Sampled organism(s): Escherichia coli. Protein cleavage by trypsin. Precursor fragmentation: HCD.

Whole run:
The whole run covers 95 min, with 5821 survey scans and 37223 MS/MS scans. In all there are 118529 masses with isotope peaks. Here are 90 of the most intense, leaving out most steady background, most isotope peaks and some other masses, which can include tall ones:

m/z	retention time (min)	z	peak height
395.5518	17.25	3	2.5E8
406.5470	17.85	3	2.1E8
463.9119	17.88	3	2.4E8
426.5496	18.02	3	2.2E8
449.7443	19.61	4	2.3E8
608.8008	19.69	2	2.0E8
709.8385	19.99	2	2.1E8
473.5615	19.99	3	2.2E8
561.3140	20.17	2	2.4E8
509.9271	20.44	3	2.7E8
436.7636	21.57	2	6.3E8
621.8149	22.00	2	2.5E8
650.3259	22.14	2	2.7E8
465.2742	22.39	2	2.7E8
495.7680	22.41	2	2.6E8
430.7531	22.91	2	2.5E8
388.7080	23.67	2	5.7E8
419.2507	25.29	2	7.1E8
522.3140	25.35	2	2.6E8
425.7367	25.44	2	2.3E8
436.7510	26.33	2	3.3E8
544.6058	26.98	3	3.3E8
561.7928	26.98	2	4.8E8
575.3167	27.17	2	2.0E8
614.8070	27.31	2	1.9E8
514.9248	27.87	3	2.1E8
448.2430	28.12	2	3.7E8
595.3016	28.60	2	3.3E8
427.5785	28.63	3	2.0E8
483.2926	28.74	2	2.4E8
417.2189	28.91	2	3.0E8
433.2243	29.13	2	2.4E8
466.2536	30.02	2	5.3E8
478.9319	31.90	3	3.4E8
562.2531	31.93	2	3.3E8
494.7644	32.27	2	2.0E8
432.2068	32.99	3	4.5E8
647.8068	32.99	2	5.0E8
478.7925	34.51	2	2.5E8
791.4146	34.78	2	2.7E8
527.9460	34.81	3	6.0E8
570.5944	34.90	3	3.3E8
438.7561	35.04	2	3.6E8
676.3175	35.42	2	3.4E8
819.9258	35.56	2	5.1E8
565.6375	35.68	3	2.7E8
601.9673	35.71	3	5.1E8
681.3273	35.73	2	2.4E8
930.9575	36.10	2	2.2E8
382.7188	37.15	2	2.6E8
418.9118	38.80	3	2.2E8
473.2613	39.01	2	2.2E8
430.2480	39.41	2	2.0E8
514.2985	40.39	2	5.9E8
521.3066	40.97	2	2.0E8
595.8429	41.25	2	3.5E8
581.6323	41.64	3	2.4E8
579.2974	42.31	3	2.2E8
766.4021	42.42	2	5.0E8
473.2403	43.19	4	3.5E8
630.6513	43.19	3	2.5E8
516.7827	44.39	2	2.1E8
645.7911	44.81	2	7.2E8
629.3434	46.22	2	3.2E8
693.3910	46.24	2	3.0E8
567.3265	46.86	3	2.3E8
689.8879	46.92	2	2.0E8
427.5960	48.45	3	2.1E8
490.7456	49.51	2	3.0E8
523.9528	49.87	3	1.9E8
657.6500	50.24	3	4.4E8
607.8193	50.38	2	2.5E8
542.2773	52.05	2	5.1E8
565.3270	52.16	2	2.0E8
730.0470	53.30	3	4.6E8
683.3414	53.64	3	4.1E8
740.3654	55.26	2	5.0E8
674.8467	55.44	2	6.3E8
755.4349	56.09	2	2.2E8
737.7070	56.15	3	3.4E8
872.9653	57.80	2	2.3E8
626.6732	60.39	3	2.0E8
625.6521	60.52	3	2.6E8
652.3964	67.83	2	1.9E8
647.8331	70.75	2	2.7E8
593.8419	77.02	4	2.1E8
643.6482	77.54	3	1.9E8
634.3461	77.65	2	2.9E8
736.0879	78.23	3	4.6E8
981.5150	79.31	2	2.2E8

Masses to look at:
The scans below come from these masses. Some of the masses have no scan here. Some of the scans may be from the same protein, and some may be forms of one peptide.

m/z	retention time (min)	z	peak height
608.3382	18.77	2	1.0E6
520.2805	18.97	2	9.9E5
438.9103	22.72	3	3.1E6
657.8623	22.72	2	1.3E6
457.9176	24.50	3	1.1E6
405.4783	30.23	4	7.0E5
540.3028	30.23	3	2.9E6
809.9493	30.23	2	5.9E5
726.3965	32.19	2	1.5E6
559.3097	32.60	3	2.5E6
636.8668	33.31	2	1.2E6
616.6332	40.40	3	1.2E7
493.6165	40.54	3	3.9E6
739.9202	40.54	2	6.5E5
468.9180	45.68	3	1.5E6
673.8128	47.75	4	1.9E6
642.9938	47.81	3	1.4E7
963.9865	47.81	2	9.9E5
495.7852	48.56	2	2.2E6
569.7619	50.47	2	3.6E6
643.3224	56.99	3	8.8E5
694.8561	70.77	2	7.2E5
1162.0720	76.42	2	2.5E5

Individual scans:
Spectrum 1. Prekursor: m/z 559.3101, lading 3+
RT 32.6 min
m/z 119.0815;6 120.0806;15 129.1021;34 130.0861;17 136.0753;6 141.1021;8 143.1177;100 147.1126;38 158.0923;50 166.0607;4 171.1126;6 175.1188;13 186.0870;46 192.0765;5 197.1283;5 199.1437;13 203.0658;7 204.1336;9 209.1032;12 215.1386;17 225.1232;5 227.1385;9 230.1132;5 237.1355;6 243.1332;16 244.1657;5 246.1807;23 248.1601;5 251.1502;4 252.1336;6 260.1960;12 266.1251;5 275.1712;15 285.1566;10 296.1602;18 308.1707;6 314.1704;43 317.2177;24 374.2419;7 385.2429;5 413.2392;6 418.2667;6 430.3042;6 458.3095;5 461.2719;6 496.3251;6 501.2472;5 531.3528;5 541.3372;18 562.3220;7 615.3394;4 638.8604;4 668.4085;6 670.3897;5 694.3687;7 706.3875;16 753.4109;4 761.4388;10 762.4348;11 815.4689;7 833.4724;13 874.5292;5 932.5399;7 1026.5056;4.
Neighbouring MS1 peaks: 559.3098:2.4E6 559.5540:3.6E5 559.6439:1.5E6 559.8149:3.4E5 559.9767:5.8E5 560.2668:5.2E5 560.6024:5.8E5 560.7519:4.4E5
Peak annotations: 147.1126: y1, 260.1960: y2, 496.3251: y4, 761.4388: y6, 874.5292: y7, 638.8604: y11++, 753.4109: y13++, 171.1126: b1, 129.1021: y1-H2O, 130.0861: y1-NH3, 694.3687: y12-NH3++, 143.1177: a1, 244.1657: a2
Assignment: (cam)-LTQDSSLLHQHVLK (55%); else LTQD(cam)SSLLHQHVLK (5%); else something else (40%)
Protein: Esterase FrsA (frsA, P04335), if the peptide is right

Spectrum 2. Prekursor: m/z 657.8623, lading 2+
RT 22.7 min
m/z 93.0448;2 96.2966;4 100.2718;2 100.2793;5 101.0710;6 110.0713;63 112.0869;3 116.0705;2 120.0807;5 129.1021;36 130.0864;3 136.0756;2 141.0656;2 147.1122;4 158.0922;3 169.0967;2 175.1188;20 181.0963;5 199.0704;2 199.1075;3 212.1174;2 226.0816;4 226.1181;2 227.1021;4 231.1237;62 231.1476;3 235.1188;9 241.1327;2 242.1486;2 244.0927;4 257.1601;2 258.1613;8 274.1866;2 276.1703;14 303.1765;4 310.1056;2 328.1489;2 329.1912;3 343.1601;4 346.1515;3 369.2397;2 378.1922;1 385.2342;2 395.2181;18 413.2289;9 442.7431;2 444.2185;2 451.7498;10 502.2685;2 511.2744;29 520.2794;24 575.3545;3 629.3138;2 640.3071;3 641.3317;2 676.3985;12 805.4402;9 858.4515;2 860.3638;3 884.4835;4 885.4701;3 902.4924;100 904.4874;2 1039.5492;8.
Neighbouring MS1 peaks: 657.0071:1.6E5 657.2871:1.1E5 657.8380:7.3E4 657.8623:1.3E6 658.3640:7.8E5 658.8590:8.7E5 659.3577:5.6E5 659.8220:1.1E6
Peak annotations: 175.1188: y1, 274.1866: y2, 575.3545: y5, 676.3985: y6, 805.4402: y7, 902.4924: y8, 451.7498: y8++, 1039.5492: y9, 520.2794: y9++, 276.1703: b2, 413.2289: b3, 158.0922: y1-NH3, 257.1601: y2-NH3, 884.4835: y8-H2O, 885.4701: y8-NH3, 442.7431: y8-H2O++, 511.2744: y9-H2O++, 258.1613: b2-H2O, 395.2181: b3-H2O, 385.2342: a3, 199.1075: int. PE-CO, 227.1021: int. PE, 235.1188: int. HP, 328.1489: int. PET, 629.3138: int. PETSTL, 110.0713: immonium H, 112.0869: immonium R-NH3, 120.0807: immonium F
Assignment: FKHPETSTLVR (99%)
Protein: Esterase FrsA (frsA, P04335)

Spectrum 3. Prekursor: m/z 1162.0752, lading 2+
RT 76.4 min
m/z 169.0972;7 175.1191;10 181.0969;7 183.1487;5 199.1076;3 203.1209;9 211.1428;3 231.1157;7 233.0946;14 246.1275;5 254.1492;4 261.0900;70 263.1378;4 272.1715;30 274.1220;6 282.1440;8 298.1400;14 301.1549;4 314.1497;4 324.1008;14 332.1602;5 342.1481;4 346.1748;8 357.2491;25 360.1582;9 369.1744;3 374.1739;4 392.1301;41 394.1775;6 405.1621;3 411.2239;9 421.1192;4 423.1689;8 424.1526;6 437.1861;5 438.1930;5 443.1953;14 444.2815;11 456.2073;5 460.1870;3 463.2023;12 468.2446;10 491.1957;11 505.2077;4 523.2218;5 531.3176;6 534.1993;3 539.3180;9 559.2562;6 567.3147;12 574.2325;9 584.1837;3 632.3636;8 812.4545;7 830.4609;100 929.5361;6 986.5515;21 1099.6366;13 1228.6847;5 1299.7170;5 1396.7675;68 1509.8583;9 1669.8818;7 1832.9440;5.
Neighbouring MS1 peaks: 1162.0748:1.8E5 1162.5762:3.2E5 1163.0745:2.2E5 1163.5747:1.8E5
Peak annotations: 357.2491: y3, 444.2815: y4, 531.3176: y5, 632.3636: y6, 830.4609: y8, 929.5361: y9, 986.5515: y10, 1099.6366: y11, 1228.6847: y12, 1299.7170: y13, 1396.7675: y14, 1509.8583: y15, 1669.8818: y16, 1832.9440: y17, 261.0900: b2, 392.1301: b3, 491.1957: b4, 812.4545: y8-H2O, 233.0946: a2, 463.2023: a4, 169.0972: int. PA, 181.0969: int. PT-H2O, 183.1487: int. LP-CO, 199.1076: int. PT, 203.1209: int. MV-CO, 211.1428: int. LP, 231.1157: int. MV, 246.1275: int. C(cam)L-CO, 254.1492: int. GVP, 263.1378: int. VY, 274.1220: int. C(cam)L, 298.1400: int. PAE, 324.1008: int. YC(cam), 342.1481: int. EMV-H2O, 360.1582: int. EMV, 394.1775: int. MVY, 411.2239: int. LPAE, 423.1689: int. VYC(cam), 437.1861: int. YC(cam)L, 468.2446: int. PAELG, 523.2218: int. EMVY, 567.3147: int. PAELGV
Assignment: MEMVYC(cam)LPAELGVPTTSSPLK (99%)
Protein: Arginine repressor (argR, P0A6D1)

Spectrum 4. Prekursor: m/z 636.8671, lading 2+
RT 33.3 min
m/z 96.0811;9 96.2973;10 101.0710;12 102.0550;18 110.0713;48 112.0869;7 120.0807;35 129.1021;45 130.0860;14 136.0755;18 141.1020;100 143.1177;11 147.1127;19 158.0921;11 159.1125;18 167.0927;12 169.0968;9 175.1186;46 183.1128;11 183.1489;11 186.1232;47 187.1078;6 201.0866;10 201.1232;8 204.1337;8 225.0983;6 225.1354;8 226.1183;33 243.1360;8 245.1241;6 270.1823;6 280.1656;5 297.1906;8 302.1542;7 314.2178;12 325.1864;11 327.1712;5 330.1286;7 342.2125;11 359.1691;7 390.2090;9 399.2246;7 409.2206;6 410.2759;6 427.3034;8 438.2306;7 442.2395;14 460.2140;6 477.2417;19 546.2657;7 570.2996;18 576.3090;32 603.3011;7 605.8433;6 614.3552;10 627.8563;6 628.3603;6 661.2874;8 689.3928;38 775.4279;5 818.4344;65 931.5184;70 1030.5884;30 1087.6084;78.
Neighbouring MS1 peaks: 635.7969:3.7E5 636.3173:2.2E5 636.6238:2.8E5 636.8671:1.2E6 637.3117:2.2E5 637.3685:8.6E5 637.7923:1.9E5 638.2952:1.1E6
Peak annotations: 175.1186: y1, 390.2090: y4, 477.2417: y5, 576.3090: y6, 689.3928: y7, 818.4344: y8, 931.5184: y9, 1030.5884: y10, 1087.6084: y11, 186.1232: b1, 342.2125: b3, 158.0921: y1-NH3, 245.1241: y2-NH3, 460.2140: y5-NH3, 225.1354: b2-H2O, 226.1183: b2-NH3, 325.1864: b3-NH3, 314.2178: a3, 627.8563: parent-H2O++, 159.1125: int. VS-CO, 169.0968: int. VS-H2O, 187.1078: int. VS, 270.1823: int. GVI, 399.2246: int. GVIE, 102.0550: immonium E, 112.0869: immonium R-NH3, 628.3603: parent-H2O++ 13C
Assignment: (cam)-KGVIEIVSGASR (85%); else something else (15%)
Protein: LexA repressor (lexA, P0A7C4)

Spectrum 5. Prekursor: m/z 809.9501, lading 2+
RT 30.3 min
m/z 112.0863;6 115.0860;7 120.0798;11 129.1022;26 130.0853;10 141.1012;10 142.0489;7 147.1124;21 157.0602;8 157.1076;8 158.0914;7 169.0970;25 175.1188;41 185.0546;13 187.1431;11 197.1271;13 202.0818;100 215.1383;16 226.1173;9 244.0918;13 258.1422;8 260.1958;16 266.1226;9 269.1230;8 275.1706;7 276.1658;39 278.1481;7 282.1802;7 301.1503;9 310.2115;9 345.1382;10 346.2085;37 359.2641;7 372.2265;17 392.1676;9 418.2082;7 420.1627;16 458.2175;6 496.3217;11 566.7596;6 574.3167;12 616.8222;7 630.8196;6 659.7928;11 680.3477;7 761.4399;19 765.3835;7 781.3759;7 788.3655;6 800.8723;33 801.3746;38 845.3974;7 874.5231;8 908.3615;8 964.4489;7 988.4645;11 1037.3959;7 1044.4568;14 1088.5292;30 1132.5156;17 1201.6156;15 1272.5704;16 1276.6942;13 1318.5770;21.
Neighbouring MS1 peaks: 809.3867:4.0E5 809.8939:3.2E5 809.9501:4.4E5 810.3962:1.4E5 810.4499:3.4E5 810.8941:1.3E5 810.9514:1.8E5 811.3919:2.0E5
Peak annotations: 147.1124: y1, 260.1958: y2, 359.2641: y3, 496.3217: y4, 761.4399: y6, 874.5231: y7, 1276.6942: y11, 215.1383: b2, 630.8196: b11++, 680.3477: b12++, 129.1022: y1-H2O, 130.0853: y1-NH3, 197.1271: b2-H2O, 187.1431: a2
Assignment: LTQDSSLLHQHVLK (99%)
Protein: Esterase FrsA (frsA, P04335)

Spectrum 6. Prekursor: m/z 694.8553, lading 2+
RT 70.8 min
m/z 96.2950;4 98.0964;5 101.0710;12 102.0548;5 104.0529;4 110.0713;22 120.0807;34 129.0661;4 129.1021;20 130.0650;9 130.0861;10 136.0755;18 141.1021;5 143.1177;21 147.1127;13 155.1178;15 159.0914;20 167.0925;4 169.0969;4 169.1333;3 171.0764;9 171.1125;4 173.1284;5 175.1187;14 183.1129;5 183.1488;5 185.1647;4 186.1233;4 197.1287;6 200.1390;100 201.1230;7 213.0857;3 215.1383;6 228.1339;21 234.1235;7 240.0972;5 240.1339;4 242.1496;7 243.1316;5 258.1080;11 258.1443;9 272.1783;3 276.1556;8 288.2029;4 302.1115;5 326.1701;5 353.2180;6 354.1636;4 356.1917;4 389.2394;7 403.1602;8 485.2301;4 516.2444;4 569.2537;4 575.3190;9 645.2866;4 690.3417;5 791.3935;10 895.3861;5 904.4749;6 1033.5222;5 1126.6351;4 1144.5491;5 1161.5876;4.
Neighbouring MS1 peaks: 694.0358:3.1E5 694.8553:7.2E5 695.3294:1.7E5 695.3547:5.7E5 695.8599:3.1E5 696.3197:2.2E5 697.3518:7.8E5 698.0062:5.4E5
Peak annotations: 147.1127: y1, 276.1556: y2, 389.2394: y3, 575.3190: y4, 690.3417: y5, 791.3935: y6, 904.4749: y7, 1033.5222: y8, 1161.5876: y9, 228.1339: b2, 356.1917: b3, 485.2301: b4, 129.1021: y1-H2O, 130.0861: y1-NH3, 258.1443: y2-H2O, 1144.5491: y9-NH3, 200.1390: a2, 197.1287: int. IT-H2O, 215.1383: int. IT, 240.0972: int. QE-H2O, 242.1496: int. LQ, 243.1316: int. EI, 258.1080: int. QE, 302.1115: int. DW, 403.1602: int. TDW, 516.2444: int. ITDW, 101.0710: immonium Q, 102.0548: immonium E, 159.0914: immonium W
Assignment: (cam)-GLQEITDWIEK (70%); else something else (30%)
Protein: Esterase FrsA (frsA, P04335), if the peptide is right

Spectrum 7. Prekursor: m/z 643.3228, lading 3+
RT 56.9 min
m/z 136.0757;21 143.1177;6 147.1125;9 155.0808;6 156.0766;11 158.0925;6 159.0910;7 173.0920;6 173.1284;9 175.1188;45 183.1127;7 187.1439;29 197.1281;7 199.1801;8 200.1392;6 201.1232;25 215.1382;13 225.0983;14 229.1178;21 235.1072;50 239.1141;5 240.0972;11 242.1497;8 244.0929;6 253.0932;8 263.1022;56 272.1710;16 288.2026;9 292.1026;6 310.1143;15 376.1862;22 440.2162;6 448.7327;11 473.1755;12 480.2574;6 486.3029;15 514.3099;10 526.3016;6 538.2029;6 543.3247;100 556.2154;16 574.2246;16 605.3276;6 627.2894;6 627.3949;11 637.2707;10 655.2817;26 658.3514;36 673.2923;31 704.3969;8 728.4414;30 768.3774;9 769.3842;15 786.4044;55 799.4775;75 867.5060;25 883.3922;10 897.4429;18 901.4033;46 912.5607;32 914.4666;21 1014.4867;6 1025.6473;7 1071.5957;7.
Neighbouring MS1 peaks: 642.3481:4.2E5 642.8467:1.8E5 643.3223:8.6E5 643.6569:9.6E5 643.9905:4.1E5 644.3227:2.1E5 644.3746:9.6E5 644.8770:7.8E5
Peak annotations: 175.1188: y1, 288.2026: y2, 486.3029: y4, 543.3247: y5, 658.3514: y6, 786.4044: y7, 914.4666: y8, 253.0932: b2, 310.1143: b3, 473.1755: b4, 574.2246: b5, 673.2923: b6, 901.4033: b8, 1014.4867: b9, 158.0925: y1-NH3, 526.3016: y5-NH3, 769.3842: y7-NH3, 897.4429: y8-NH3, 448.7327: y8-H2O++, 292.1026: b3-H2O, 556.2154: b5-H2O, 655.2817: b6-H2O, 883.3922: b8-H2O, 627.2894: b11-NH3++, 225.0983: a2, 155.0808: int. GP, 173.1284: int. TV-CO, 183.1127: int. TV-H2O, 187.1439: int. TI-CO, 197.1281: int. TI-H2O, 201.1232: int. TV, 215.1382: int. TI, 229.1178: int. LD, 242.1497: int. IQ, 244.0929: int. QD, 136.0757: immonium Y
Assignment: N(deam)HGYTVLDIQQDGPTIR (99%)
Protein: Putative sulfur carrier protein YedF (yedF, P0AA33)

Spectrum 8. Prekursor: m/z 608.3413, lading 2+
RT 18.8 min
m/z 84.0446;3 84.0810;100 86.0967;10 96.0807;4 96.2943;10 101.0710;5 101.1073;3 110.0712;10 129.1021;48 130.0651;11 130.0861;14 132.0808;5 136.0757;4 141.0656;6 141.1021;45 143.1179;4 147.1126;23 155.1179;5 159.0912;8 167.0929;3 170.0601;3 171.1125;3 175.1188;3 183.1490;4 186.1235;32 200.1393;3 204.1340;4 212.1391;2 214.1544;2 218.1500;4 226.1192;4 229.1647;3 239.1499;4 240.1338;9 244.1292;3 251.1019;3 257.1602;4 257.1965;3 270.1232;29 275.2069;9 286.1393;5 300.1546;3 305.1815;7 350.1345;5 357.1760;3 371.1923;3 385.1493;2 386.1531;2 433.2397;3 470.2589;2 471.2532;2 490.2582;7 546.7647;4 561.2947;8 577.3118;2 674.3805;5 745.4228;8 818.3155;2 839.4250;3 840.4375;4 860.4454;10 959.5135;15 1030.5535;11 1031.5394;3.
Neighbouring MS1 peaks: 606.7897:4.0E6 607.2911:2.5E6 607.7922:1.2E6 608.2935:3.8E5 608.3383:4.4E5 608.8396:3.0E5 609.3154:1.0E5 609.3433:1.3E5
Peak annotations: 147.1126: y1, 218.1500: y2, 305.1815: y3, 433.2397: y4, 490.2582: y5, 561.2947: y6, 674.3805: y7, 745.4228: y8, 860.4454: y9, 959.5135: y10, 1030.5535: y11, 186.1235: b1, 257.1602: b2, 471.2532: b4, 129.1021: y1-H2O, 130.0861: y1-NH3, 200.1393: y2-H2O, 239.1499: b2-H2O, 240.1338: b2-NH3, 229.1647: a2, 286.1393: int. AVD, 300.1546: int. DAL, 357.1760: int. AVDA, 371.1923: int. DALA, 84.0446: immonium Q-NH3, 84.0810: immonium K-NH3, 86.0967: immonium L/I, 101.0710: immonium Q, 101.1073: immonium K
Assignment: (cam)-KAVDALAGQSAK (85%); else K(cam)AVDALAGQSAK (5%)
Protein: USG-1 protein (usg, P08390)

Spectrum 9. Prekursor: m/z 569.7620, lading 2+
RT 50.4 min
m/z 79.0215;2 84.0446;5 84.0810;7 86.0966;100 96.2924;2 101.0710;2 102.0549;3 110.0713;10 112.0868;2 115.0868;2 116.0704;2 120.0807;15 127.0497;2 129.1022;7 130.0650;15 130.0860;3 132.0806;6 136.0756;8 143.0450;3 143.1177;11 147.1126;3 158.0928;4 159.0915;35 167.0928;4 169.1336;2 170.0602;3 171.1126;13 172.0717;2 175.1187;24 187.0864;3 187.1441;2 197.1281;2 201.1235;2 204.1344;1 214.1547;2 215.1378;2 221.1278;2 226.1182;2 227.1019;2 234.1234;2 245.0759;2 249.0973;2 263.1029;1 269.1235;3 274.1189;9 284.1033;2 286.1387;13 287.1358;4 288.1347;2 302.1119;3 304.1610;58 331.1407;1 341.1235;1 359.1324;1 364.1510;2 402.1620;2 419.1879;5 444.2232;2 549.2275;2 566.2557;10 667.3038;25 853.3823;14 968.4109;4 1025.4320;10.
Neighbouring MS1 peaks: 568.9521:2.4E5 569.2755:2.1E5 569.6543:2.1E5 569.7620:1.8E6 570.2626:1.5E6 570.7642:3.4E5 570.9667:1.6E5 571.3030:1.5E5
Peak annotations: 175.1187: y1, 304.1610: y2, 419.1879: y3, 566.2557: y4, 667.3038: y5, 853.3823: y6, 968.4109: y7, 1025.4320: y8, 171.1126: b2, 286.1387: b3, 158.0928: y1-NH3, 287.1358: y2-NH3, 402.1620: y3-NH3, 549.2275: y4-NH3, 143.1177: a2, 245.0759: int. DE, 263.1029: int. FD, 274.1189: int. DW-CO, 288.1347: int. WT, 302.1119: int. DW, 359.1324: int. GDW, 364.1510: int. TFD, 84.0446: immonium E-H2O, 86.0966: immonium L/I, 102.0549: immonium E, 112.0868: immonium R-NH3, 120.0807: immonium F, 159.0915: immonium W
Assignment: LGDWTFDER (99%)
Protein: Carboxy-S-adenosyl-L-methionine synthase (cmoA, Q8XCH6)

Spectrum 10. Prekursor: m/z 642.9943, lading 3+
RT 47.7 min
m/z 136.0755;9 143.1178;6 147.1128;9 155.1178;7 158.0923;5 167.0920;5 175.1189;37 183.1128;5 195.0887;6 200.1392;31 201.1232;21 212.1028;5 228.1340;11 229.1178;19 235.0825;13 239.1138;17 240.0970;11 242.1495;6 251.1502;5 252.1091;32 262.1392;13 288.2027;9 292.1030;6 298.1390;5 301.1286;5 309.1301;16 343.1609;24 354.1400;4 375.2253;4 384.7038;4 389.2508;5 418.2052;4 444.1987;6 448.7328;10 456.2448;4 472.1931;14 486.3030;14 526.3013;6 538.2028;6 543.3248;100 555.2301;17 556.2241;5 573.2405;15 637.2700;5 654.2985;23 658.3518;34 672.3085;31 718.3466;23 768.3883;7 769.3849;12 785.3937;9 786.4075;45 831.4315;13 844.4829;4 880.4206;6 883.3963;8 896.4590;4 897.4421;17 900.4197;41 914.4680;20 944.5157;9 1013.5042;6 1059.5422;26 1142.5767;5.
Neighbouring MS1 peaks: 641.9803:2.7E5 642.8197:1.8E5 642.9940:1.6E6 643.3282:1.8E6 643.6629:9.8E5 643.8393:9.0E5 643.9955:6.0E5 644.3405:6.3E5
Compared with scan 7, this peptide measures about 0.99 Da lighter. Recurring here: that scan's y1, y2, y4, y5, y6, y7 and y8. Shifted by that mass: that scan's b2 to 252.1091, b3 to 309.1301, b4 to 472.1931, b5 to 573.2405, b6 to 672.3085.
Peak annotations: 175.1189: y1, 288.2027: y2, 389.2508: y3, 486.3030: y4, 543.3248: y5, 658.3518: y6, 786.4075: y7, 914.4680: y8, 1142.5767: y10, 252.1091: b2, 309.1301: b3, 472.1931: b4, 573.2405: b5, 672.3085: b6, 785.3937: b7, 900.4197: b8, 1013.5042: b9, 158.0923: y1-NH3, 526.3013: y5-NH3, 769.3849: y7-NH3, 384.7038: y7-H2O++, 896.4590: y8-H2O, 897.4421: y8-NH3, 448.7328: y8-H2O++, 235.0825: b2-NH3, 292.1030: b3-NH3, 555.2301: b5-H2O, 654.2985: b6-H2O, 883.3963: b8-NH3, 444.1987: a4, 167.0920: int. HG-CO, 183.1128: int. TV-H2O, 195.0887: int. HG, 201.1232: int. TV, 229.1178: int. LD, 242.1495: int. IQ, 136.0755: immonium Y
Assignment: NHGYTVLDIQQDGPTIR (99%)
Protein: Putative sulfur carrier protein YedF (yedF, P0AA33)

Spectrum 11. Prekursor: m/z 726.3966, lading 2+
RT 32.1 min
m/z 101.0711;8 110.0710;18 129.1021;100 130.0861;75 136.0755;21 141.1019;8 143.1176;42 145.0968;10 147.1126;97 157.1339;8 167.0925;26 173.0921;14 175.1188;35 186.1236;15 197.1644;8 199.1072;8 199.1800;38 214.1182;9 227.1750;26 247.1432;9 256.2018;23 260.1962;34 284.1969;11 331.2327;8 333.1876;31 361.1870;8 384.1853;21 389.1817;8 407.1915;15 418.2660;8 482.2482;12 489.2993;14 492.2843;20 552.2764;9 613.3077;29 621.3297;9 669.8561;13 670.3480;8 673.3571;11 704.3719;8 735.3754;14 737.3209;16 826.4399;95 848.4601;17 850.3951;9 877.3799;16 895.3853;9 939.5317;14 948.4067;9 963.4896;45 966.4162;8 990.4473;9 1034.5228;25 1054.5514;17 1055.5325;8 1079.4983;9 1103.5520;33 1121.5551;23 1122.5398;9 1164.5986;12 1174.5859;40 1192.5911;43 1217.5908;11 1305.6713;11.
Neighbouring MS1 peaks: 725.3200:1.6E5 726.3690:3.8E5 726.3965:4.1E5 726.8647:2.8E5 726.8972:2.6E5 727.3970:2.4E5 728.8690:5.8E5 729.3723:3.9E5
Peak annotations: 147.1126: y1, 260.1962: y2, 331.2327: y3, 418.2660: y4, 1034.5228: b10, 1121.5551: b11, 1192.5911: b12, 1305.6713: b13, 129.1021: y1-H2O, 130.0861: y1-NH3, 1103.5520: b11-H2O, 552.2764: b11-H2O++, 1174.5859: b12-H2O, 1164.5986: a12, 407.1915: int. FTSA
Assignment: VDSGAISRFTSALK (60%); else something else (40%)
Protein: Uncharacterized protein YfjJ (yfjJ, P52125), if the peptide is right

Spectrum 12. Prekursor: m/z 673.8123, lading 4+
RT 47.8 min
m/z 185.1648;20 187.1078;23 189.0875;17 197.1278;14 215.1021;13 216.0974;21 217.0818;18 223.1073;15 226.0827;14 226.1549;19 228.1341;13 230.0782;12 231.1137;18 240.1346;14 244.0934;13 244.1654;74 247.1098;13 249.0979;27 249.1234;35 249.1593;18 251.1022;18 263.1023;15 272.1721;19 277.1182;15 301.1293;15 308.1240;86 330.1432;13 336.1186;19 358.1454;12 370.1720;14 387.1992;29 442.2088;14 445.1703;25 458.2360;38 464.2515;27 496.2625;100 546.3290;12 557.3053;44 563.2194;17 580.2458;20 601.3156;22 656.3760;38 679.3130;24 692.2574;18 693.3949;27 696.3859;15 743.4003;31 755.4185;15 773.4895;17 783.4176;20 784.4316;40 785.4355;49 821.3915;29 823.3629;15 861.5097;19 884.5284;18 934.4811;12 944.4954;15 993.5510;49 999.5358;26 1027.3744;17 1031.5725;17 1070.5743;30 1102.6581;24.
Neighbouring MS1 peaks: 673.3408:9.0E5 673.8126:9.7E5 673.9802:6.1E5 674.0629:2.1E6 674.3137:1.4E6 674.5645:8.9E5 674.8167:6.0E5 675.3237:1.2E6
Peak annotations: nothing assigned
Assignment: no peptide assigned

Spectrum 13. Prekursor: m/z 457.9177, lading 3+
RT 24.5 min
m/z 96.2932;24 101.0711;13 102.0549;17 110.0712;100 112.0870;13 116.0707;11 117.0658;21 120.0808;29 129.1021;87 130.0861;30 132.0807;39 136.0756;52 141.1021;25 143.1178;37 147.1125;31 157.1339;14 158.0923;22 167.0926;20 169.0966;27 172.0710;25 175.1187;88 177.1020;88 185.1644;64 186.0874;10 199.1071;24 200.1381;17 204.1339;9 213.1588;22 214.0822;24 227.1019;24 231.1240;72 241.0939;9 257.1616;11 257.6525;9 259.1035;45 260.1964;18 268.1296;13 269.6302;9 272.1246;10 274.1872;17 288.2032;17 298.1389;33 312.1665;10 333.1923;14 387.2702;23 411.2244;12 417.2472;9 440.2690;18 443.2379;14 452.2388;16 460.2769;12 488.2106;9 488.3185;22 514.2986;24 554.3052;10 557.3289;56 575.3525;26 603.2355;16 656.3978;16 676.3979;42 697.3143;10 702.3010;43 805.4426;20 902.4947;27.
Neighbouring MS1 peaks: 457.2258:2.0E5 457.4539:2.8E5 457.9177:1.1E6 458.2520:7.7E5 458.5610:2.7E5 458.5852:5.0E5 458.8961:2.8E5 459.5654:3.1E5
Peak annotations: 175.1187: y1, 274.1872: y2, 387.2702: y3, 488.3185: y4, 575.3525: y5, 676.3979: y6, 805.4426: y7, 902.4947: y8, 333.1923: b2, 158.0923: y1-NH3, 257.1616: y2-NH3, 443.2379: y8-NH3++, 177.1020: a1, 452.2388: parent-NH3+++, 102.0549: immonium E, 110.0712: immonium H, 112.0870: immonium R-NH3, 120.0808: immonium F
Assignment: (cam)-FKHPETSTLVR (40%); else FK(cam)HPETSTLVR (20%); else FKH(cam)PETSTLVR (10%); else something else (30%)
Protein: Esterase FrsA (frsA, P04335), if the peptide is right

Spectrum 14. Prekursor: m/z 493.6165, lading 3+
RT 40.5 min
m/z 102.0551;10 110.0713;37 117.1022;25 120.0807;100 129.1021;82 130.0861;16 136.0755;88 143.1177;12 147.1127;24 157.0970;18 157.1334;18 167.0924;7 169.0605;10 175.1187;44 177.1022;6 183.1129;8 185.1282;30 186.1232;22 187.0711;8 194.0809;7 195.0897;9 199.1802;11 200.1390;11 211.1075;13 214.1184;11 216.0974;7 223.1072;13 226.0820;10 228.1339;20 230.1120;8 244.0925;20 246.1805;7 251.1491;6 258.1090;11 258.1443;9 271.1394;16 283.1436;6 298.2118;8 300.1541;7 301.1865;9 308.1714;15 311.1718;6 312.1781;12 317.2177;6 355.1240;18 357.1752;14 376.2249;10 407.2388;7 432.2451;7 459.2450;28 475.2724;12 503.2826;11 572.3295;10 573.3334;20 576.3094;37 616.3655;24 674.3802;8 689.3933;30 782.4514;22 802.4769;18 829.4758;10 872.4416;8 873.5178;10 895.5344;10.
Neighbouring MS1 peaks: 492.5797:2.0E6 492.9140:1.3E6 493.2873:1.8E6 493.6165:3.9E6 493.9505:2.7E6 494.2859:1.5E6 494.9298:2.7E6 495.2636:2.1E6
Peak annotations: 147.1127: y1, 782.4514: y7, 895.5344: y8, 228.1339: b2, 357.1752: b3, 129.1021: y1-H2O, 130.0861: y1-NH3, 258.1443: y2-NH3, 211.1075: b2-NH3, 200.1390: a2, 102.0551: immonium E, 110.0713: immonium H
Assignment: VQENLIGHLVTQK (99%)
Protein: Protein Syd (syd, P0A8U0)
Probable second peptide in the scan: GVNVLADAVK [z=2] - 157.0970: b2, 246.1805: y2, 271.1394: b3, 317.2177: y3, 432.2451: y4, 503.2826: y5, 616.3655: y6, 829.4758: y8

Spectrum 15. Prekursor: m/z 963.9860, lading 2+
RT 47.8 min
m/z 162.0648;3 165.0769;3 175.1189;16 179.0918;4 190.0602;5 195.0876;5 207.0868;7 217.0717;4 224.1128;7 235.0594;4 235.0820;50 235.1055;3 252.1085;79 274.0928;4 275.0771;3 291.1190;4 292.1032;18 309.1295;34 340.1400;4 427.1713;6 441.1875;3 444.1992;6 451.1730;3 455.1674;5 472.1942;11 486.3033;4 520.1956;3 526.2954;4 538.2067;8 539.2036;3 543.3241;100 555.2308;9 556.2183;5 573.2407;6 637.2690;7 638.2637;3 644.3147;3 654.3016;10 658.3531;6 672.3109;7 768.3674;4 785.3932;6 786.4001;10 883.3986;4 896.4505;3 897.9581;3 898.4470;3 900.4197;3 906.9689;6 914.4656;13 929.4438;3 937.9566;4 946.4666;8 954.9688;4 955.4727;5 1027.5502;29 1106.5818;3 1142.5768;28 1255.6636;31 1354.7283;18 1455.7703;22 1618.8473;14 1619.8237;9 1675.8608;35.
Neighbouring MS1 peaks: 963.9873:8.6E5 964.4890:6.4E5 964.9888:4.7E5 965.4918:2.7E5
The same neutral mass as scan 10, at another charge and at about the same time. Recurring here: that scan's b7, b8, y1, y4, y5, y6, y8 and y10.
Peak annotations: 175.1189: y1, 486.3033: y4, 543.3241: y5, 658.3531: y6, 914.4656: y8, 1027.5502: y9, 1142.5768: y10, 1255.6636: y11, 1354.7283: y12, 1455.7703: y13, 1618.8473: y14, 1675.8608: y15, 906.9689: y16++, 252.1085: b2, 309.1295: b3, 472.1942: b4, 573.2407: b5, 672.3109: b6, 785.3932: b7, 900.4197: b8, 526.2954: y5-NH3, 896.4505: y8-H2O, 897.9581: y16-H2O++, 898.4470: y16-NH3++, 235.0820: b2-NH3, 291.1190: b3-H2O, 292.1032: b3-NH3, 455.1674: b4-NH3, 555.2308: b5-H2O, 556.2183: b5-NH3, 654.3016: b6-H2O, 768.3674: b7-NH3, 883.3986: b8-NH3, 224.1128: a2, 444.1992: a4, 644.3147: a6, 955.4727: parent-NH3++, 195.0876: int. HG
Assignment: NHGYTVLDIQQDGPTIR (99%)
Protein: Putative sulfur carrier protein YedF (yedF, P0AA33)

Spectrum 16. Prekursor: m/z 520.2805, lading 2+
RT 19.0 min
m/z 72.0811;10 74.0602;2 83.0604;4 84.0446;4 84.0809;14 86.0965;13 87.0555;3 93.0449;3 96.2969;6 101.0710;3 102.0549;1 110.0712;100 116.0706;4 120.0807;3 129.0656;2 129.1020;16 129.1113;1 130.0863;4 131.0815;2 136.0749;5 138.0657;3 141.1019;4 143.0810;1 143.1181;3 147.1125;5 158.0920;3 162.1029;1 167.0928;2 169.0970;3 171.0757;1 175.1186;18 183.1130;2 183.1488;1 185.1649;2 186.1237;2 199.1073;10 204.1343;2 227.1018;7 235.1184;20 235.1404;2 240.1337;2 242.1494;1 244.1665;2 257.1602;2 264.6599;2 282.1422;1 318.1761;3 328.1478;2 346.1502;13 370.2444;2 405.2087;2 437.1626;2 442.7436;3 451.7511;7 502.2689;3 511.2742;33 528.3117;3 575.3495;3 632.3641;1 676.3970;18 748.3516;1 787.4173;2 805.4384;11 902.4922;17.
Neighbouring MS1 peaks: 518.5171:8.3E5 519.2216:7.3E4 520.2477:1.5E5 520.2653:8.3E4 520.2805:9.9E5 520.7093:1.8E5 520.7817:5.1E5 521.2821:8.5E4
Relative to scan 2, this peptide measures about 275.16 Da lighter. The peaks in common include scan 2's y1, y5, y6, y7, y8 and y8++.
Peak annotations: 175.1186: y1, 575.3495: y5, 676.3970: y6, 805.4384: y7, 902.4922: y8, 451.7511: y8++, 235.1184: b2, 158.0920: y1-NH3, 257.1602: y2-NH3, 370.2444: y3-NH3, 442.7436: y8-H2O++, 346.1502: b3-H2O, 511.2742: parent-H2O++, 199.1073: int. PE-CO, 227.1018: int. PE, 328.1478: int. PET, 72.0811: immonium V, 74.0602: immonium T, 84.0446: immonium E-H2O, 86.0965: immonium L/I, 102.0549: immonium E, 110.0712: immonium H
Assignment: HPETSTLVR (99%)
Protein: Esterase FrsA (frsA, P04335)

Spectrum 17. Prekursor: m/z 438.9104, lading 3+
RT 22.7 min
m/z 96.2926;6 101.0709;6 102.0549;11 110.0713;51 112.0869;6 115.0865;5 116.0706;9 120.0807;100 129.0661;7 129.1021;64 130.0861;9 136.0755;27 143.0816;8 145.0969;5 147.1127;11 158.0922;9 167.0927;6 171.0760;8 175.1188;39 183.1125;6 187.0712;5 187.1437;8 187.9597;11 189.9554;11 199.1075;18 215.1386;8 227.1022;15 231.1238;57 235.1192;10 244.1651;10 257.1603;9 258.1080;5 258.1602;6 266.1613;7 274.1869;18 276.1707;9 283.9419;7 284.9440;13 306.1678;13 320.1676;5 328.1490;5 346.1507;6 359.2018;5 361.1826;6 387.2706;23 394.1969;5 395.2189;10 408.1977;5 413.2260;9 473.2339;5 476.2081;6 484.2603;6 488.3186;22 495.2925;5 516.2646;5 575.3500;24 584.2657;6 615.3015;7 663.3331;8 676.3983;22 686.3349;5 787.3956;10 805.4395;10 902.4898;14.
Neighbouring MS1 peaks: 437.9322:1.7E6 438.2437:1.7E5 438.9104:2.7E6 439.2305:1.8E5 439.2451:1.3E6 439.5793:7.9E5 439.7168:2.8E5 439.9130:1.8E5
Same neutral mass as scan 2, at another charge and at about the same time. The peaks in common include scan 2's b2, b3, y1, y2, y5, y6, y7 and y8.
Peak annotations: 175.1188: y1, 274.1869: y2, 387.2706: y3, 488.3186: y4, 575.3500: y5, 676.3983: y6, 805.4395: y7, 902.4898: y8, 276.1707: b2, 413.2260: b3, 320.1676: b5++, 158.0922: y1-NH3, 257.1603: y2-NH3, 258.1602: b2-H2O, 395.2189: b3-H2O, 187.1437: int. TL-CO, 199.1075: int. PE-CO, 215.1386: int. TL, 227.1022: int. PE, 235.1192: int. HP, 266.1613: int. KH, 328.1490: int. PET, 102.0549: immonium E, 110.0713: immonium H, 112.0869: immonium R-NH3, 120.0807: immonium F
Assignment: FKHPETSTLVR (98%)
Protein: Esterase FrsA (frsA, P04335)

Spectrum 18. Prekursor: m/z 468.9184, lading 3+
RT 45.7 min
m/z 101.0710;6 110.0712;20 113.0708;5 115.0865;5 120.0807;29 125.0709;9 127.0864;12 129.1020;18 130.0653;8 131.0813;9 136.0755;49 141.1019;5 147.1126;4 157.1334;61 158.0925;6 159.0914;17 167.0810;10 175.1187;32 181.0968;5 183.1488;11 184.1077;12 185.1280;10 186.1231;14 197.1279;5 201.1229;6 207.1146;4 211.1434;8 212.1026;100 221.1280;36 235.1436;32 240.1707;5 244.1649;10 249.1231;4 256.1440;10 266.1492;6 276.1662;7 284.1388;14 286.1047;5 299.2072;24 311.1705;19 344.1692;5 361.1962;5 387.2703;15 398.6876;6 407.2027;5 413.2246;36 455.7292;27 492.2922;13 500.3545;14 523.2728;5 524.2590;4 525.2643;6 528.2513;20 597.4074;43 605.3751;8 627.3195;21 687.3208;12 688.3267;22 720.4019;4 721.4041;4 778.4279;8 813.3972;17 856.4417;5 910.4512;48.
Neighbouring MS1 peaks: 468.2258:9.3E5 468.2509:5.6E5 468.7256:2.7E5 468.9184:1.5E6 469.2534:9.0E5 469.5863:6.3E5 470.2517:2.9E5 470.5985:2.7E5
Peak annotations: 175.1187: y1, 276.1662: y2, 413.2246: y3, 207.1146: y3++, 528.2513: y4, 627.3195: y5, 813.3972: y6, 407.2027: y6++, 910.4512: y7, 455.7292: y7++, 185.1280: b2, 778.4279: b7, 158.0925: y1-NH3, 398.6876: y6-NH3++, 157.1334: a2, 311.1705: int. PNV, 110.0712: immonium H, 159.0914: immonium W
Assignment: ALPNVPWVDHTR (99%)
Protein: Esterase FrsA (frsA, P04335)

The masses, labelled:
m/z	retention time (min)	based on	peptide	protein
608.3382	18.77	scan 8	(cam)-KAVDALAGQSAK (site uncertain)	usg
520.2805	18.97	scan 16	HPETSTLVR	frsA
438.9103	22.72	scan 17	FKHPETSTLVR	frsA
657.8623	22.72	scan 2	FKHPETSTLVR	frsA
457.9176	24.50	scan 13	(cam)-FKHPETSTLVR (only a guess)	frsA, if the peptide is right
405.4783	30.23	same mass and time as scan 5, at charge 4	LTQDSSLLHQHVLK	frsA
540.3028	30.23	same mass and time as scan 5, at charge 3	LTQDSSLLHQHVLK	frsA
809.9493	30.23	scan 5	LTQDSSLLHQHVLK	frsA
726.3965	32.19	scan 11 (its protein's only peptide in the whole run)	VDSGAISRFTSALK (uncertain)	yfjJ, if the peptide is right (rests on one peptide)
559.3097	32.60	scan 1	(cam)-LTQDSSLLHQHVLK (uncertain)	frsA, if the peptide is right
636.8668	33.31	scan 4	(cam)-KGVIEIVSGASR	lexA
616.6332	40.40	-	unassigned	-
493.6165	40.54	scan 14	VQENLIGHLVTQK	syd
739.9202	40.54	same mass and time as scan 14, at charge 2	VQENLIGHLVTQK	syd
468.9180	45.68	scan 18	ALPNVPWVDHTR	frsA
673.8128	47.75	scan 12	unassigned	-
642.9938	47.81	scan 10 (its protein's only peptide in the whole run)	NHGYTVLDIQQDGPTIR	yedF (rests on one peptide)
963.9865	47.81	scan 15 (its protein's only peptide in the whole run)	NHGYTVLDIQQDGPTIR	yedF (rests on one peptide)
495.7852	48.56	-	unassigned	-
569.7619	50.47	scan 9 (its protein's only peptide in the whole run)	LGDWTFDER	cmoA (rests on one peptide)
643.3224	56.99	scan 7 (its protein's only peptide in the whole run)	N(deam)HGYTVLDIQQDGPTIR	yedF (rests on one peptide)
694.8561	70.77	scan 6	(cam)-GLQEITDWIEK (uncertain)	frsA, if the peptide is right
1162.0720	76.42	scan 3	MEMVYC(cam)LPAELGVPTTSSPLK	argR

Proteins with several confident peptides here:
- Scans 2, 5, 16, 17 and 18: 4 peptides of Esterase FrsA (frsA, P04335). These scans cover residues 15-25 and 241-266 of its 414 residues. Scans 1, 6 and 13 may belong here too.